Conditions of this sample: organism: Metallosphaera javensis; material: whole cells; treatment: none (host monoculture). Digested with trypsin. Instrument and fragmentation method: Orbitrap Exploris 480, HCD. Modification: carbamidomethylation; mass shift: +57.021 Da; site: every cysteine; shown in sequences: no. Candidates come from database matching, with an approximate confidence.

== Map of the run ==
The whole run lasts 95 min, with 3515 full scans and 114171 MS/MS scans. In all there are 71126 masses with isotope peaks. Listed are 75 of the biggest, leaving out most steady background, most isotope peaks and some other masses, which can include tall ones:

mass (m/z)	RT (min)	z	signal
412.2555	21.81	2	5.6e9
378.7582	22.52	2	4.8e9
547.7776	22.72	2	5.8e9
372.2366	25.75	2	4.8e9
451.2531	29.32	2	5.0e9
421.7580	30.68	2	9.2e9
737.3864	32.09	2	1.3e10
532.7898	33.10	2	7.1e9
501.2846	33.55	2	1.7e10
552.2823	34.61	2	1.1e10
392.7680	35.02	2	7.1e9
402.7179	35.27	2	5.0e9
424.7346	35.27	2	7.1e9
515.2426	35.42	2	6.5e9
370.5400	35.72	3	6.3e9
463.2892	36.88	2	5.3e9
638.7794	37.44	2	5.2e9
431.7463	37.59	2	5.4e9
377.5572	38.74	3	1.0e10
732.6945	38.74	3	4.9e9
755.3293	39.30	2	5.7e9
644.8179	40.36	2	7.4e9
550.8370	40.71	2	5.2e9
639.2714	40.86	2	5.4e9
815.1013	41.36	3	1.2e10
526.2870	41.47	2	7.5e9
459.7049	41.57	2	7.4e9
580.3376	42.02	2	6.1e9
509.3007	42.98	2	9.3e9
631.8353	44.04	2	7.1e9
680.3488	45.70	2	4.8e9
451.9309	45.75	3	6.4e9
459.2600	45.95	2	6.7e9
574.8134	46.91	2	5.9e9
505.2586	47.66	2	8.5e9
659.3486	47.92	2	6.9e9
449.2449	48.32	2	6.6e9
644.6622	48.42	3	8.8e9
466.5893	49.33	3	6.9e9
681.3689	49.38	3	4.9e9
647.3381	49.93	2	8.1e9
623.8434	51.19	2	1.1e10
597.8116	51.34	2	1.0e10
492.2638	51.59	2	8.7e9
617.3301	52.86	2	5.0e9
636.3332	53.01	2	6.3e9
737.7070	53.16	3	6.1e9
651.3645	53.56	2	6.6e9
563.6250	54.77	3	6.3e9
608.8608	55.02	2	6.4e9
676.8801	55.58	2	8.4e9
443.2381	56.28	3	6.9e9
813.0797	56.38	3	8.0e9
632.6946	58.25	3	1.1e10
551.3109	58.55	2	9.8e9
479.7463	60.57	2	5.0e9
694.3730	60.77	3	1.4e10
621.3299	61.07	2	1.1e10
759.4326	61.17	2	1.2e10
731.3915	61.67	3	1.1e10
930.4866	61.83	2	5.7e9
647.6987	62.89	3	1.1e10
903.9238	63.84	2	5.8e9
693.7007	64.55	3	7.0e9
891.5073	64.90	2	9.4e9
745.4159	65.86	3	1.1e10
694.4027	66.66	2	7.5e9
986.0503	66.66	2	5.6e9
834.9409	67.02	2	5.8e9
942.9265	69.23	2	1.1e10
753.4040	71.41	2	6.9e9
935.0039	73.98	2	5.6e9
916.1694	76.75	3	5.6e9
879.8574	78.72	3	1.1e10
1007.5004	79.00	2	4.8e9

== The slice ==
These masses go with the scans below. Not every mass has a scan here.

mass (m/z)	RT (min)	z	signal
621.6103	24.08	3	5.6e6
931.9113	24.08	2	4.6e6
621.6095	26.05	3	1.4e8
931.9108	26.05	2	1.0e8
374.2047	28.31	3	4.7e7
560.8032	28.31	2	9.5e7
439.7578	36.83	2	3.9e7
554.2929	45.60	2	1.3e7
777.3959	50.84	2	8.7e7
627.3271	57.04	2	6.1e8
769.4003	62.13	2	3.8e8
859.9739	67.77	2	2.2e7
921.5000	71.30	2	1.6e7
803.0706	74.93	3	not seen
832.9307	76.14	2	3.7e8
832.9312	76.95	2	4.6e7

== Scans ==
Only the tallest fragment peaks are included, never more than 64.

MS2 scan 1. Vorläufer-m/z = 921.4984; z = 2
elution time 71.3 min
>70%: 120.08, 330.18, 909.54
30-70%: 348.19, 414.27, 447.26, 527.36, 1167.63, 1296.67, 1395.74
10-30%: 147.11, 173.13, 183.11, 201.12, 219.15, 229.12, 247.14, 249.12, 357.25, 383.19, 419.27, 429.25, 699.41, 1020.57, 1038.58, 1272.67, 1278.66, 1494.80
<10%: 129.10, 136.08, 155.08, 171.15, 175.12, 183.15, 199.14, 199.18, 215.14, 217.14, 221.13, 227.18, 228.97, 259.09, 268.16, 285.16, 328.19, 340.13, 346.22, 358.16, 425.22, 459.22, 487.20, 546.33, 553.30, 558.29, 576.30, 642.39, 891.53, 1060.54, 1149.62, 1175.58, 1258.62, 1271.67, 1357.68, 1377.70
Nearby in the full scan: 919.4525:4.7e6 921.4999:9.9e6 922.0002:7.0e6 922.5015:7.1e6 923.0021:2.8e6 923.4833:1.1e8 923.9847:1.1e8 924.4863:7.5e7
Assigned peaks: 147.11 is y1, 357.25 is y3, 414.27 is y4, 527.36 is y5, 642.39 is y6, 699.41 is y7, 909.54 is y9, 1038.58 is y10, 1167.63 is y11, 1296.67 is y12, 1395.74 is y13, 1494.80 is y14, 201.12 is b2, 348.19 is b3, 447.26 is b4, 546.33 is b5, 129.10 is y1-H2O, 891.53 is y9-H2O, 1020.57 is y10-H2O, 1149.62 is y11-H2O, 1278.66 is y12-H2O, 183.11 is b2-H2O, 330.18 is b3-H2O, 429.25 is b4-H2O, 173.13 is a2, 419.27 is a4, 155.08 is int GP, 171.15 is int VV-CO, 199.14 is int VV, 219.15 is int FV-CO, 221.13 is int TF-CO, 229.12 is int VE, 247.14 is int FV, 249.12 is int TF, 259.09 is int EE, 268.16 is int PLG, 328.19 is int VVE, 358.16 is int VEE, 383.19 is int PLGD, 487.20 is int VEEE, 553.30 is int PLGDLG, 120.08 is imm. F
Best match: VTFVVEEEPLGDLGPLK - 99%

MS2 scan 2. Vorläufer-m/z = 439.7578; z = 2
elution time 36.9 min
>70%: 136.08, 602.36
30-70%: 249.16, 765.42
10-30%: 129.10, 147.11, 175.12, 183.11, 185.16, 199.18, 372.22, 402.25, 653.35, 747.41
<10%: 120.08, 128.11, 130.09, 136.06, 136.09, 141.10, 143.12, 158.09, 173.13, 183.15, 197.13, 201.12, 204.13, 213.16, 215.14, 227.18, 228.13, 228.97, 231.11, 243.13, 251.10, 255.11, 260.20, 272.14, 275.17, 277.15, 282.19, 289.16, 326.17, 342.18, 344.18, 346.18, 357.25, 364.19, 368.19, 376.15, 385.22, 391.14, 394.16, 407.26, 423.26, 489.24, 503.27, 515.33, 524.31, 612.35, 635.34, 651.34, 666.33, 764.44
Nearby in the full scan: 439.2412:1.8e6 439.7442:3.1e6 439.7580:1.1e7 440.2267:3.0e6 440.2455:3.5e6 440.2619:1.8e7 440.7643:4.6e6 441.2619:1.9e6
Assigned peaks: 175.12 is y1, 289.16 is y2, 402.25 is y3, 515.33 is y4, 602.36 is y5, 765.42 is y6, 277.15 is b2, 364.19 is b3, 158.09 is y1-NH3, 272.14 is y2-NH3, 385.22 is y3-NH3, 747.41 is y6-H2O, 346.18 is b3-H2O, 249.16 is a2, 173.13 is int SI-CO, 183.11 is int SI-H2O, 199.18 is int IL-CO, 201.12 is int SI, 227.18 is int IL, 228.13 is int LN, 251.10 is int YS, 136.08 is imm. Y
Best match: IYSILNR - 99%

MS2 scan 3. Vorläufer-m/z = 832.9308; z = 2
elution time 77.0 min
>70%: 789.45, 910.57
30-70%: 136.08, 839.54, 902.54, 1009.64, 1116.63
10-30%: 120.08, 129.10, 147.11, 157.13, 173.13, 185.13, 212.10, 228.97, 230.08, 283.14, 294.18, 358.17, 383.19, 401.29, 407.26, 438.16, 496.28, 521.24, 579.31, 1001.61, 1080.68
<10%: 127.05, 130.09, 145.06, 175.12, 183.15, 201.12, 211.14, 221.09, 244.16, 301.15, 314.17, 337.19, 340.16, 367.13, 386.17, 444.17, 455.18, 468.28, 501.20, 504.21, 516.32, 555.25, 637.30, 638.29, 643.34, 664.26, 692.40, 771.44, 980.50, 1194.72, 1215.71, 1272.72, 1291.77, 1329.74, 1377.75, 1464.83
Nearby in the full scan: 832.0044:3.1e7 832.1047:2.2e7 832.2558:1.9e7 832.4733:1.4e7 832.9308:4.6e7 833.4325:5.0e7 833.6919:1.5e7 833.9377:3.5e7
Assigned peaks: 147.11 is y1, 294.18 is y2, 407.26 is y3, 579.31 is y5, 692.40 is y6, 789.45 is y7, 902.54 is y8, 1001.61 is y9, 1116.63 is y10, 1215.71 is y11, 1272.72 is y12, 1329.74 is y13, 221.09 is b2, 664.26 is b7, 129.10 is y1-H2O, 130.09 is y1-NH3, 771.44 is y7-H2O, 230.08 is int GDG, 314.17 is int VDV, 383.19 is int PIGD, 496.28 is int PIGDL, 120.08 is imm. F, 136.08 is imm. Y
Best match: YGDGGVDVLPIGDLFK - 99%
Probable co-eluting peptide: SLDGPNAVAPLLDLIR, charge 2, m/z 832.47; its peaks: 175.12 is y1, 201.12 is b2, 401.29 is y3, 516.32 is y4, 839.54 is y7, 910.57 is y8, 1009.64 is y9, 1080.68 is y10, 1194.72 is y11, 1291.77 is y12

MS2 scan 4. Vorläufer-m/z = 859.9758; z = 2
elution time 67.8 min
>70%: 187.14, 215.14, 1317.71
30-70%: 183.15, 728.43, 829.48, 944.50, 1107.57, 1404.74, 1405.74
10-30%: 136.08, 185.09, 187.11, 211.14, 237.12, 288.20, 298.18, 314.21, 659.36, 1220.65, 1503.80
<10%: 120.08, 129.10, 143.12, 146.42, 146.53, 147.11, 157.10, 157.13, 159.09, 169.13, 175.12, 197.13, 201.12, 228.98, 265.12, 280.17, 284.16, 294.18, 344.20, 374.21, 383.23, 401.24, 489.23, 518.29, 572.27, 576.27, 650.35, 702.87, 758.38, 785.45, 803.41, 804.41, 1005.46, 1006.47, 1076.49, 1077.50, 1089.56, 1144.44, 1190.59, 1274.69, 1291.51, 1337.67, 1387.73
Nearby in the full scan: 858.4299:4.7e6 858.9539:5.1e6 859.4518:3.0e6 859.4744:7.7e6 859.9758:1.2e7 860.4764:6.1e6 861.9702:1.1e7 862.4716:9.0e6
Assigned peaks: 175.12 is y1, 288.20 is y2, 518.29 is y4, 728.43 is y6, 829.48 is y7, 944.50 is y8, 1107.57 is y9, 1220.65 is y10, 1317.71 is y11, 659.36 is y11²⁺, 1404.74 is y12, 702.87 is y12²⁺, 1503.80 is y13, 215.14 is b2, 314.21 is b3, 401.24 is b4, 1089.56 is y9-H2O, 650.35 is y11-H2O²⁺, 197.13 is b2-H2O, 383.23 is b4-H2O, 187.14 is a2, 157.10 is int SP-CO, 183.15 is int PL-CO, 185.09 is int SP, 211.14 is int PL, 280.17 is int SPL-H2O, 284.16 is int VSP, 298.18 is int SPL, 374.21 is int PLY, 489.23 is int PLYD, 136.08 is imm. Y, 1405.74 is y12 isotope
Best match: TLVSPLYDTPITELR picked at isotope +1 - 99%

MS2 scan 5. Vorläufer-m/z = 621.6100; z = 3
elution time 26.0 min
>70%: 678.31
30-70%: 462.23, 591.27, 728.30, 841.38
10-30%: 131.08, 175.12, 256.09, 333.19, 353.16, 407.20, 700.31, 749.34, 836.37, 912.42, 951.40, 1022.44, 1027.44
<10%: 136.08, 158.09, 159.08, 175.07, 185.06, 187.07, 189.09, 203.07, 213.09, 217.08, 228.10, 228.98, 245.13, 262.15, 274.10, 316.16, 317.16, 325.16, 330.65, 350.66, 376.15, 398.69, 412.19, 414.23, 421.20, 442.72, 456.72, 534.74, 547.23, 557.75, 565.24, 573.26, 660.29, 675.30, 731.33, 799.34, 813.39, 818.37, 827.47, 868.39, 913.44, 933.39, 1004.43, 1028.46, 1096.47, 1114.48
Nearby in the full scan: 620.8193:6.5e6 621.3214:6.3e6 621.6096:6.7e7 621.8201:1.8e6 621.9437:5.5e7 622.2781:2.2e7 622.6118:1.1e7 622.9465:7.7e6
Assigned peaks: 175.12 is y1, 262.15 is y2, 333.19 is y3, 462.23 is y4, 591.27 is y5, 678.31 is y6, 749.34 is y7, 836.37 is y8, 951.40 is y9, 1022.44 is y10, 159.08 is b2, 353.16 is b4, 565.24 is b6, 728.30 is b7, 841.38 is b8, 421.20 is b8²⁺, 912.42 is b9, 456.72 is b9²⁺, 1027.44 is b10, 1114.48 is b11, 557.75 is b11²⁺, 158.09 is y1-NH3, 245.13 is y2-NH3, 316.16 is y3-NH3, 573.26 is y5-H2O, 660.29 is y6-H2O, 330.65 is y6-H2O²⁺, 731.33 is y7-H2O, 818.37 is y8-H2O, 933.39 is y9-H2O, 1004.43 is y10-H2O, 547.23 is b6-H2O, 412.19 is b8-H2O²⁺, 1096.47 is b11-H2O, 131.08 is a2, 325.16 is a4, 700.31 is a7, 813.39 is a8, 175.07 is int DS-CO, 185.06 is int DS-H2O, 187.07 is int AD, 189.09 is int SE-CO, 203.07 is int DS, 213.09 is int PD, 217.08 is int SE, 256.09 is int ADS-H2O, 274.10 is int ADS, 376.15 is int PDY, 675.30 is int PDYIAD, 136.08 is imm. Y
Best match: GTGHPDYIADSASEEASR - 99%

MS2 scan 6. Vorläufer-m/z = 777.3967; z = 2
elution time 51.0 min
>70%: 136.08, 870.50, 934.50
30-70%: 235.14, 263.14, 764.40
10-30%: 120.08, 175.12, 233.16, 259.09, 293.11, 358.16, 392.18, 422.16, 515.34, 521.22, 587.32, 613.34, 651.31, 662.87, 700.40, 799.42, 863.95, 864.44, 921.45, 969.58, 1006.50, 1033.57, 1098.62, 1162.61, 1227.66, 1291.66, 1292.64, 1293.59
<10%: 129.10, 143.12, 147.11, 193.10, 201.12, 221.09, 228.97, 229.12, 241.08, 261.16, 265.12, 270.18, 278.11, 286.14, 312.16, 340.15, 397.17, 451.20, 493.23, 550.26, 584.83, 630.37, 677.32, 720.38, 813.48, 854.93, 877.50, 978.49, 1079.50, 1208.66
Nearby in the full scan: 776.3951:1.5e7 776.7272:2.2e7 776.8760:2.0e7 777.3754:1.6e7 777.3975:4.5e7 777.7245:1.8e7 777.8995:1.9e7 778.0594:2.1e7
Assigned peaks: 175.12 is y1, 451.20 is y3, 550.26 is y4, 651.31 is y5, 764.40 is y6, 934.50 is y8, 1033.57 is y9, 1162.61 is y10, 1291.66 is y11, 263.14 is b2, 392.18 is b3, 521.22 is b4, 677.32 is b6, 587.32 is y5-CH4SO, 700.40 is y6-CH4SO, 870.50 is y8-CH4SO, 969.58 is y9-CH4SO, 1098.62 is y10-CH4SO, 1227.66 is y11-CH4SO, 235.14 is a2, 493.23 is a4, 201.12 is int TV, 229.12 is int EV, 241.08 is int EE-H2O, 259.09 is int EE, 265.12 is int YE-CO, 270.18 is int VGI, 293.11 is int YE, 340.15 is int EEV-H2O, 358.16 is int EEV, 422.16 is int YEE, 136.08 is imm. Y
Best match: VYEEVGIITVM[Oxidation]ER - 99%

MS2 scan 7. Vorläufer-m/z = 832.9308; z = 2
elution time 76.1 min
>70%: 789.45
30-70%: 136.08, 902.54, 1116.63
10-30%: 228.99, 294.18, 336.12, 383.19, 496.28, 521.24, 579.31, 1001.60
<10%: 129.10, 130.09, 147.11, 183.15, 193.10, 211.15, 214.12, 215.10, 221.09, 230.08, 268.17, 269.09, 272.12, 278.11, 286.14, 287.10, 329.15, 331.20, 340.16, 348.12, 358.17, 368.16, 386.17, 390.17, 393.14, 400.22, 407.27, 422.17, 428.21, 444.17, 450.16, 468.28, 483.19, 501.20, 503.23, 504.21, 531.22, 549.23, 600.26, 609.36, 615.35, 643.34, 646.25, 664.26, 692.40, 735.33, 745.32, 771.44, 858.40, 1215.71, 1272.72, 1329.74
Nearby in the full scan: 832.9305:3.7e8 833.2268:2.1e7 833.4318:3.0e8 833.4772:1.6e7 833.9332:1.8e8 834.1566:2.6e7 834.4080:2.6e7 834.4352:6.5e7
Same precursor as scan 3. The peaks in common include that scan's y6, y7, y8, y9, y10, y11, y12 and y13.
Assigned peaks: 147.11 is y1, 294.18 is y2, 407.27 is y3, 579.31 is y5, 692.40 is y6, 789.45 is y7, 902.54 is y8, 1001.60 is y9, 1116.63 is y10, 1215.71 is y11, 1272.72 is y12, 1329.74 is y13, 221.09 is b2, 336.12 is b3, 393.14 is b4, 450.16 is b5, 549.23 is b6, 664.26 is b7, 129.10 is y1-H2O, 130.09 is y1-NH3, 771.44 is y7-H2O, 531.22 is b6-H2O, 646.25 is b7-H2O, 745.32 is b8-H2O, 858.40 is b9-H2O, 193.10 is a2, 422.17 is a5, 521.24 is a6, 183.15 is int LP-CO, 211.15 is int LP, 214.12 is int GGV, 215.10 is int VD, 230.08 is int GDG, 268.17 is int PIG, 272.12 is int GVD, 286.14 is int IGD, 287.10 is int GDGG, 329.15 is int DGGV, 383.19 is int PIGD, 496.28 is int PIGDL, 643.34 is int PIGDLF, 136.08 is imm. Y
Best match: YGDGGVDVLPIGDLFK - 99%

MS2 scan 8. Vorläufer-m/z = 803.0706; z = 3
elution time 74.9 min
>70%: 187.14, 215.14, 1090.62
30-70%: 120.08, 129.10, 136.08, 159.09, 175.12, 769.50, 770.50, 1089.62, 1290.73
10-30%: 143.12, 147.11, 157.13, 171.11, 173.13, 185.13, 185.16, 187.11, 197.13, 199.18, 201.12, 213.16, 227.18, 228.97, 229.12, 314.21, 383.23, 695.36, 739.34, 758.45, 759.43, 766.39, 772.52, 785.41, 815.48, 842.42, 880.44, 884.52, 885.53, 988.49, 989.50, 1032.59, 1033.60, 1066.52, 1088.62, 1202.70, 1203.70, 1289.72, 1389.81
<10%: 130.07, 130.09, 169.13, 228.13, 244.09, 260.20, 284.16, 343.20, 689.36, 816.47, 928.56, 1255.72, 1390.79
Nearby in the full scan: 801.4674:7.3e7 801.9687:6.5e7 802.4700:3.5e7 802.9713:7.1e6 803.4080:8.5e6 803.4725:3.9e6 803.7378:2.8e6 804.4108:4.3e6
Assigned peaks: 175.12 is y1, 695.36 is y5, 766.39 is y6, 880.44 is y7, 1066.52 is y8, 343.20 is b3, 120.08 is imm. F, 159.09 is imm. W
Best match: DKVIVDGVELDGTWNAFMIER - 90%

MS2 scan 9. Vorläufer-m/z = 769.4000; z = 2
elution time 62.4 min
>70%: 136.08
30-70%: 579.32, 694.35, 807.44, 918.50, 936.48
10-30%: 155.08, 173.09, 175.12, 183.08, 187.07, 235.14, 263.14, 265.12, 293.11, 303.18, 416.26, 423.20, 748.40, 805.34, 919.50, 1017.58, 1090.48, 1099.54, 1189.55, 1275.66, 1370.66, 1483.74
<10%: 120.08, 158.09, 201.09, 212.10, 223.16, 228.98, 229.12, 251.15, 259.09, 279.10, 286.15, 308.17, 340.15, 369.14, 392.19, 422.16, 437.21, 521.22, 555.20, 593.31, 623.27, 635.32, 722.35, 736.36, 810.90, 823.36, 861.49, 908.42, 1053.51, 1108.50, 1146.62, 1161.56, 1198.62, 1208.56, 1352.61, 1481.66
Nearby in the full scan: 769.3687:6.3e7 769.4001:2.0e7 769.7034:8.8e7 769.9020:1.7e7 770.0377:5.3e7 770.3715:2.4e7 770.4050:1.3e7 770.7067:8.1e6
Compared with scan 6, the neutral mass is about 15.99 Da lighter. Shared peaks include that scan's b2, b3, b4 and y1. Moved by the same mass: that scan's y5 to 635.32, y6 to 748.40, y8 to 918.50, y9 to 1017.58, y10 to 1146.62.
Assigned peaks: 175.12 is y1, 635.32 is y5, 748.40 is y6, 861.49 is y7, 918.50 is y8, 1017.58 is y9, 1146.62 is y10, 1275.66 is y11, 263.14 is b2, 392.19 is b3, 521.22 is b4, 158.09 is y1-NH3, 286.15 is y2-H2O, 235.14 is a2, 422.16 is int YEE, 136.08 is imm. Y
Best match: VYEEVGIITVMER - 99%

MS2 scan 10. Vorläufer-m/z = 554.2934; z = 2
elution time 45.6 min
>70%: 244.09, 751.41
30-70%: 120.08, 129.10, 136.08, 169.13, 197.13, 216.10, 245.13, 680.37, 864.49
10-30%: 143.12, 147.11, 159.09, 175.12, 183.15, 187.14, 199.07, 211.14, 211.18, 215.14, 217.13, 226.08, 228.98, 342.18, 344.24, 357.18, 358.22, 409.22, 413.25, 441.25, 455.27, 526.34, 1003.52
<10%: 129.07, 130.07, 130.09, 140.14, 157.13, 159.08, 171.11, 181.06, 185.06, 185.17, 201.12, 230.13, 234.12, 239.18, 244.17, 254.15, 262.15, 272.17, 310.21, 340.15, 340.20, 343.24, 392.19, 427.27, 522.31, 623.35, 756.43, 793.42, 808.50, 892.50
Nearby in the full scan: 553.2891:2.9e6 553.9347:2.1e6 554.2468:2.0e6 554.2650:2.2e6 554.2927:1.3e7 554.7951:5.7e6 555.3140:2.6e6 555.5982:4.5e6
Assigned peaks: 175.12 is y1, 262.15 is y2, 409.22 is y3, 522.31 is y4, 623.35 is y5, 680.37 is y6, 751.41 is y7, 864.49 is y8, 244.09 is b2, 357.18 is b3, 245.13 is y2-NH3, 392.19 is y3-NH3, 226.08 is b2-H2O, 340.15 is b3-NH3, 216.10 is a2, 129.07 is int AG, 159.08 is int GT, 187.14 is int TL-CO, 197.13 is int TL-H2O, 215.14 is int TL, 120.08 is imm. F
Best match: NELAGTLFSR - 99%

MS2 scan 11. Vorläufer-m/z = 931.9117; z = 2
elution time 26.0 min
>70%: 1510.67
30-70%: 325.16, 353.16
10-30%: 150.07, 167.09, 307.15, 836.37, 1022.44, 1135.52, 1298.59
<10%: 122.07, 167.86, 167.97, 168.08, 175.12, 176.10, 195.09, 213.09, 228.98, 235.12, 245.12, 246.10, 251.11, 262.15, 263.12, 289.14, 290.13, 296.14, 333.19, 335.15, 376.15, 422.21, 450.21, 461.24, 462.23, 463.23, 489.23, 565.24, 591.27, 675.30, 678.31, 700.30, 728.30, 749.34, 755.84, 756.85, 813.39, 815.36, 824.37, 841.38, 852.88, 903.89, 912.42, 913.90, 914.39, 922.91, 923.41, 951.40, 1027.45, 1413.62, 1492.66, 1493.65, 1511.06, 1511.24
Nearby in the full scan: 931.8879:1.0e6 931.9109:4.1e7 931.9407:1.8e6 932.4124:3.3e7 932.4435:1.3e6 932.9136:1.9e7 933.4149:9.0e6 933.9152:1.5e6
The same neutral mass as scan 5, at another charge and at about the same time. Recurring here: scan 5's y3, y4, y5, y6, y7, y8, y9 and y10.
Assigned peaks: 175.12 is y1, 262.15 is y2, 333.19 is y3, 462.23 is y4, 591.27 is y5, 678.31 is y6, 749.34 is y7, 836.37 is y8, 951.40 is y9, 1022.44 is y10, 1135.52 is y11, 1298.59 is y12, 1413.62 is y13, 1510.67 is y14, 755.84 is y14²⁺, 824.37 is y15²⁺, 852.88 is y16²⁺, 353.16 is b4, 450.21 is b5, 565.24 is b6, 728.30 is b7, 841.38 is b8, 912.42 is b9, 1027.45 is b10, 245.12 is y2-NH3, 1492.66 is y14-H2O, 815.36 is y15-H2O²⁺, 335.15 is b4-H2O, 325.16 is a4, 422.21 is a5, 700.30 is a7, 813.39 is a8, 922.91 is precursor-H2O²⁺, 923.41 is precursor-NH3²⁺, 167.09 is int GH-CO, 195.09 is int GH, 213.09 is int PD, 235.12 is int HP, 296.14 is int TGH, 376.15 is int PDY, 489.23 is int PDYI, 675.30 is int PDYIAD, 1493.65 is y14-H2O isotope
Best match: GTGHPDYIADSASEEASR - 99%

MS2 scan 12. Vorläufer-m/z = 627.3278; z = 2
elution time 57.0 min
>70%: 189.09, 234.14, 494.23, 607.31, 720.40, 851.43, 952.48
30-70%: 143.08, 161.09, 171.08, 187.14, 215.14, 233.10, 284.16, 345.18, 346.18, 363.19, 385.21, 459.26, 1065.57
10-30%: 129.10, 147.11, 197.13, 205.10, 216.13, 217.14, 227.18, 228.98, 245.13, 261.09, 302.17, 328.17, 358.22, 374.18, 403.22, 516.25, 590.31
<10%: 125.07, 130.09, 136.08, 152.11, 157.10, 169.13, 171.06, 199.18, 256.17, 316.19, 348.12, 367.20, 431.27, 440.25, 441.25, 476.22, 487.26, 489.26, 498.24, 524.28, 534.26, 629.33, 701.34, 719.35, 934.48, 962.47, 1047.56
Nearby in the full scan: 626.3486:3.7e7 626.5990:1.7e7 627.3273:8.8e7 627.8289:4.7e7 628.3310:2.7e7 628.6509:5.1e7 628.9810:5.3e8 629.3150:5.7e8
Assigned peaks: 147.11 is y1, 234.14 is y2, 363.19 is y3, 494.23 is y4, 607.31 is y5, 720.40 is y6, 851.43 is y7, 952.48 is y8, 1065.57 is y9, 189.09 is b2, 302.17 is b3, 403.22 is b4, 534.26 is b5, 129.10 is y1-H2O, 130.09 is y1-NH3, 216.13 is y2-H2O, 345.18 is y3-H2O, 476.22 is y4-H2O, 934.48 is y8-H2O, 1047.56 is y9-H2O, 524.28 is y9-H2O²⁺, 171.08 is b2-H2O, 284.16 is b3-H2O, 385.21 is b4-H2O, 516.25 is b5-H2O, 629.33 is b6-H2O, 161.09 is a2, 187.14 is int TL-CO, 197.13 is int TL-H2O, 199.18 is int II-CO, 205.10 is int TM-CO, 215.14 is int TL, 217.14 is int MI-CO, 227.18 is int II, 233.10 is int TM, 245.13 is int MI, 261.09 is int ME, 316.19 is int TLT, 328.17 is int LTM-H2O, 346.18 is int LTM, 348.12 is int MES, 358.22 is int MII, 374.18 is int IME, 459.26 is int LTMI, 487.26 is int IIME, 489.26 is int MIIM
Best match: STLTMIIMESK - 99%

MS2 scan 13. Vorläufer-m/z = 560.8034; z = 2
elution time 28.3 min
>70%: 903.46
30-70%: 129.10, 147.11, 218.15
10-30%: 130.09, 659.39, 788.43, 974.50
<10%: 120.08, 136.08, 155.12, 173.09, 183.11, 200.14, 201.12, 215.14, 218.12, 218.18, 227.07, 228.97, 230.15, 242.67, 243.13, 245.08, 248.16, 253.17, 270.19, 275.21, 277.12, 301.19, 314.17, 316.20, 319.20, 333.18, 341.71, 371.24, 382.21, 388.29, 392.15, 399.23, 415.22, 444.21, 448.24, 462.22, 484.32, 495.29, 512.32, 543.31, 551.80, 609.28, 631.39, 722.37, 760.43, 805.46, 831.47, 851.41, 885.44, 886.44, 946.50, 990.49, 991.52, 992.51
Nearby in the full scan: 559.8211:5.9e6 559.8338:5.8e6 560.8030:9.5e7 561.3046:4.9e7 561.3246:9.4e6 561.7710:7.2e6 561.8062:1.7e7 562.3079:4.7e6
Assigned peaks: 147.11 is y1, 218.15 is y2, 333.18 is y3, 462.22 is y4, 609.28 is y5, 722.37 is y6, 851.41 is y7, 270.19 is b2, 399.23 is b3, 512.32 is b4, 659.39 is b5, 788.43 is b6, 903.46 is b7, 974.50 is b8, 129.10 is y1-H2O, 130.09 is y1-NH3, 200.14 is y2-H2O, 201.12 is y2-NH3, 444.21 is y4-H2O, 990.49 is y8-NH3, 253.17 is b2-NH3, 382.21 is b3-NH3, 495.29 is b4-NH3, 885.44 is b7-H2O, 886.44 is b7-NH3, 371.24 is a3, 484.32 is a4, 631.39 is a5, 760.43 is a6, 946.50 is a8, 551.80 is precursor-H2O²⁺, 215.14 is int EI-CO, 227.07 is int ED-H2O, 243.13 is int EI, 245.08 is int ED, 277.12 is int FE, 392.15 is int FED, 120.08 is imm. F
Best match: LREIFEDAK - 99%

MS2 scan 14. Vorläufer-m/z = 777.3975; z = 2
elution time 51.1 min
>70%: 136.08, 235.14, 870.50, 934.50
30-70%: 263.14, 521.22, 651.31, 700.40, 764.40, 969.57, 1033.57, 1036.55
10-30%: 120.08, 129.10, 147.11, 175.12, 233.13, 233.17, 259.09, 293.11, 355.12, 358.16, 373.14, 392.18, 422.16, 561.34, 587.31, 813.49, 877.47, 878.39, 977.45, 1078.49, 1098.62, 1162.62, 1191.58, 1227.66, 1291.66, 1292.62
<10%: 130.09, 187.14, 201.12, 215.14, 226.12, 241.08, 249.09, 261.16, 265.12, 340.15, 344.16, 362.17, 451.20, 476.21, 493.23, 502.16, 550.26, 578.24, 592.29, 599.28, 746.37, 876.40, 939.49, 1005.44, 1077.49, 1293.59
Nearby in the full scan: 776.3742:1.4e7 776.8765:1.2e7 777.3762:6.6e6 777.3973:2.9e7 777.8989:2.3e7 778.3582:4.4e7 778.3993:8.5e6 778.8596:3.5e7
The same precursor as scan 6 and at about the same time. Shared peaks include that scan's y3, y4, y5, y6, y8, y9, y10 and y11.
Assigned peaks: 175.12 is y1, 451.20 is y3, 550.26 is y4, 651.31 is y5, 764.40 is y6, 877.47 is y7, 934.50 is y8, 1033.57 is y9, 1162.62 is y10, 1291.66 is y11, 263.14 is b2, 392.18 is b3, 521.22 is b4, 587.31 is y5-CH4SO, 700.40 is y6-CH4SO, 813.49 is y7-CH4SO, 870.50 is y8-CH4SO, 969.57 is y9-CH4SO, 1098.62 is y10-CH4SO, 1227.66 is y11-CH4SO, 235.14 is a2, 493.23 is a4, 187.14 is int IT-CO, 201.12 is int TV, 215.14 is int IT, 241.08 is int EE-H2O, 259.09 is int EE, 265.12 is int YE-CO, 293.11 is int YE, 340.15 is int EEV-H2O, 358.16 is int EEV, 422.16 is int YEE, 136.08 is imm. Y
Best match: VYEEVGIITVM[Oxidation]ER - 99%
Probable co-eluting peptide: EDQM[Oxidation]PYTNPFGLK, charge 2, m/z 778.36; its peaks: 147.11 is y1, 373.14 is b3, 561.34 is y5, 939.49 is y8, 1036.55 is y9

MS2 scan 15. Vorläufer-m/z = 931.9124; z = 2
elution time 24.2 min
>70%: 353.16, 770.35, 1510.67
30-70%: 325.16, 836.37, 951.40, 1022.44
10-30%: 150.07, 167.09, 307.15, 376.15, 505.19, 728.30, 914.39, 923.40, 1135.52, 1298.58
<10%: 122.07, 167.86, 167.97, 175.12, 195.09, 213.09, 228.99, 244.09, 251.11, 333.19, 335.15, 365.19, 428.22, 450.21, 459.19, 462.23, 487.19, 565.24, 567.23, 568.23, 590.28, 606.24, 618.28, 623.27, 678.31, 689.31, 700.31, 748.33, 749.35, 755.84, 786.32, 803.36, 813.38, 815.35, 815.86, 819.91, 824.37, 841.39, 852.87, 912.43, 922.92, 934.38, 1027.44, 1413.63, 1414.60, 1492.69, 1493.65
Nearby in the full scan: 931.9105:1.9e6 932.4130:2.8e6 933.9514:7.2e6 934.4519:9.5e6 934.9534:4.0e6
Same precursor as scan 11, but 2 min earlier. The peaks in common include that scan's y10, y11, y12, y13, y14, y14²⁺, y15²⁺ and y16²⁺.
Assigned peaks: 175.12 is y1, 333.19 is y3, 462.23 is y4, 678.31 is y6, 749.35 is y7, 836.37 is y8, 951.40 is y9, 1022.44 is y10, 1135.52 is y11, 1298.58 is y12, 1413.63 is y13, 1510.67 is y14, 755.84 is y14²⁺, 824.37 is y15²⁺, 852.87 is y16²⁺, 353.16 is b4, 450.21 is b5, 565.24 is b6, 728.30 is b7, 841.39 is b8, 912.43 is b9, 1027.44 is b10, 934.38 is y9-NH3, 1493.65 is y14-NH3, 815.35 is y15-H2O²⁺, 815.86 is y15-NH3²⁺, 335.15 is b4-H2O, 325.16 is a4, 700.31 is a7, 922.92 is precursor-H2O²⁺, 923.40 is precursor-NH3²⁺, 167.09 is int GH-CO, 195.09 is int GH, 213.09 is int PD, 376.15 is int PDY
Best match: GTGHPDYIADSASEEASR - 99%

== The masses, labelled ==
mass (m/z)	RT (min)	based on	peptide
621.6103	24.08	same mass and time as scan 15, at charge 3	GTGHPDYIADSASEEASR
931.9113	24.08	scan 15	GTGHPDYIADSASEEASR
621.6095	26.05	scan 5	GTGHPDYIADSASEEASR
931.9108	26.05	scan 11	GTGHPDYIADSASEEASR
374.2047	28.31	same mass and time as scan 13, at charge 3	LREIFEDAK
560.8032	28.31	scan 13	LREIFEDAK
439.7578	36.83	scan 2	IYSILNR
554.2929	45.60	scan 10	NELAGTLFSR
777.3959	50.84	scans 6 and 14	VYEEVGIITVM[Oxidation]ER
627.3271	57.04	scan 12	STLTMIIMESK
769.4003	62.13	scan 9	VYEEVGIITVMER
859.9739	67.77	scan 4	TLVSPLYDTPITELR picked at isotope +1
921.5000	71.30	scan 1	VTFVVEEEPLGDLGPLK
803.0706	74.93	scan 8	DKVIVDGVELDGTWNAFMIER
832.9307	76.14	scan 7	YGDGGVDVLPIGDLFK
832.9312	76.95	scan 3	YGDGGVDVLPIGDLFK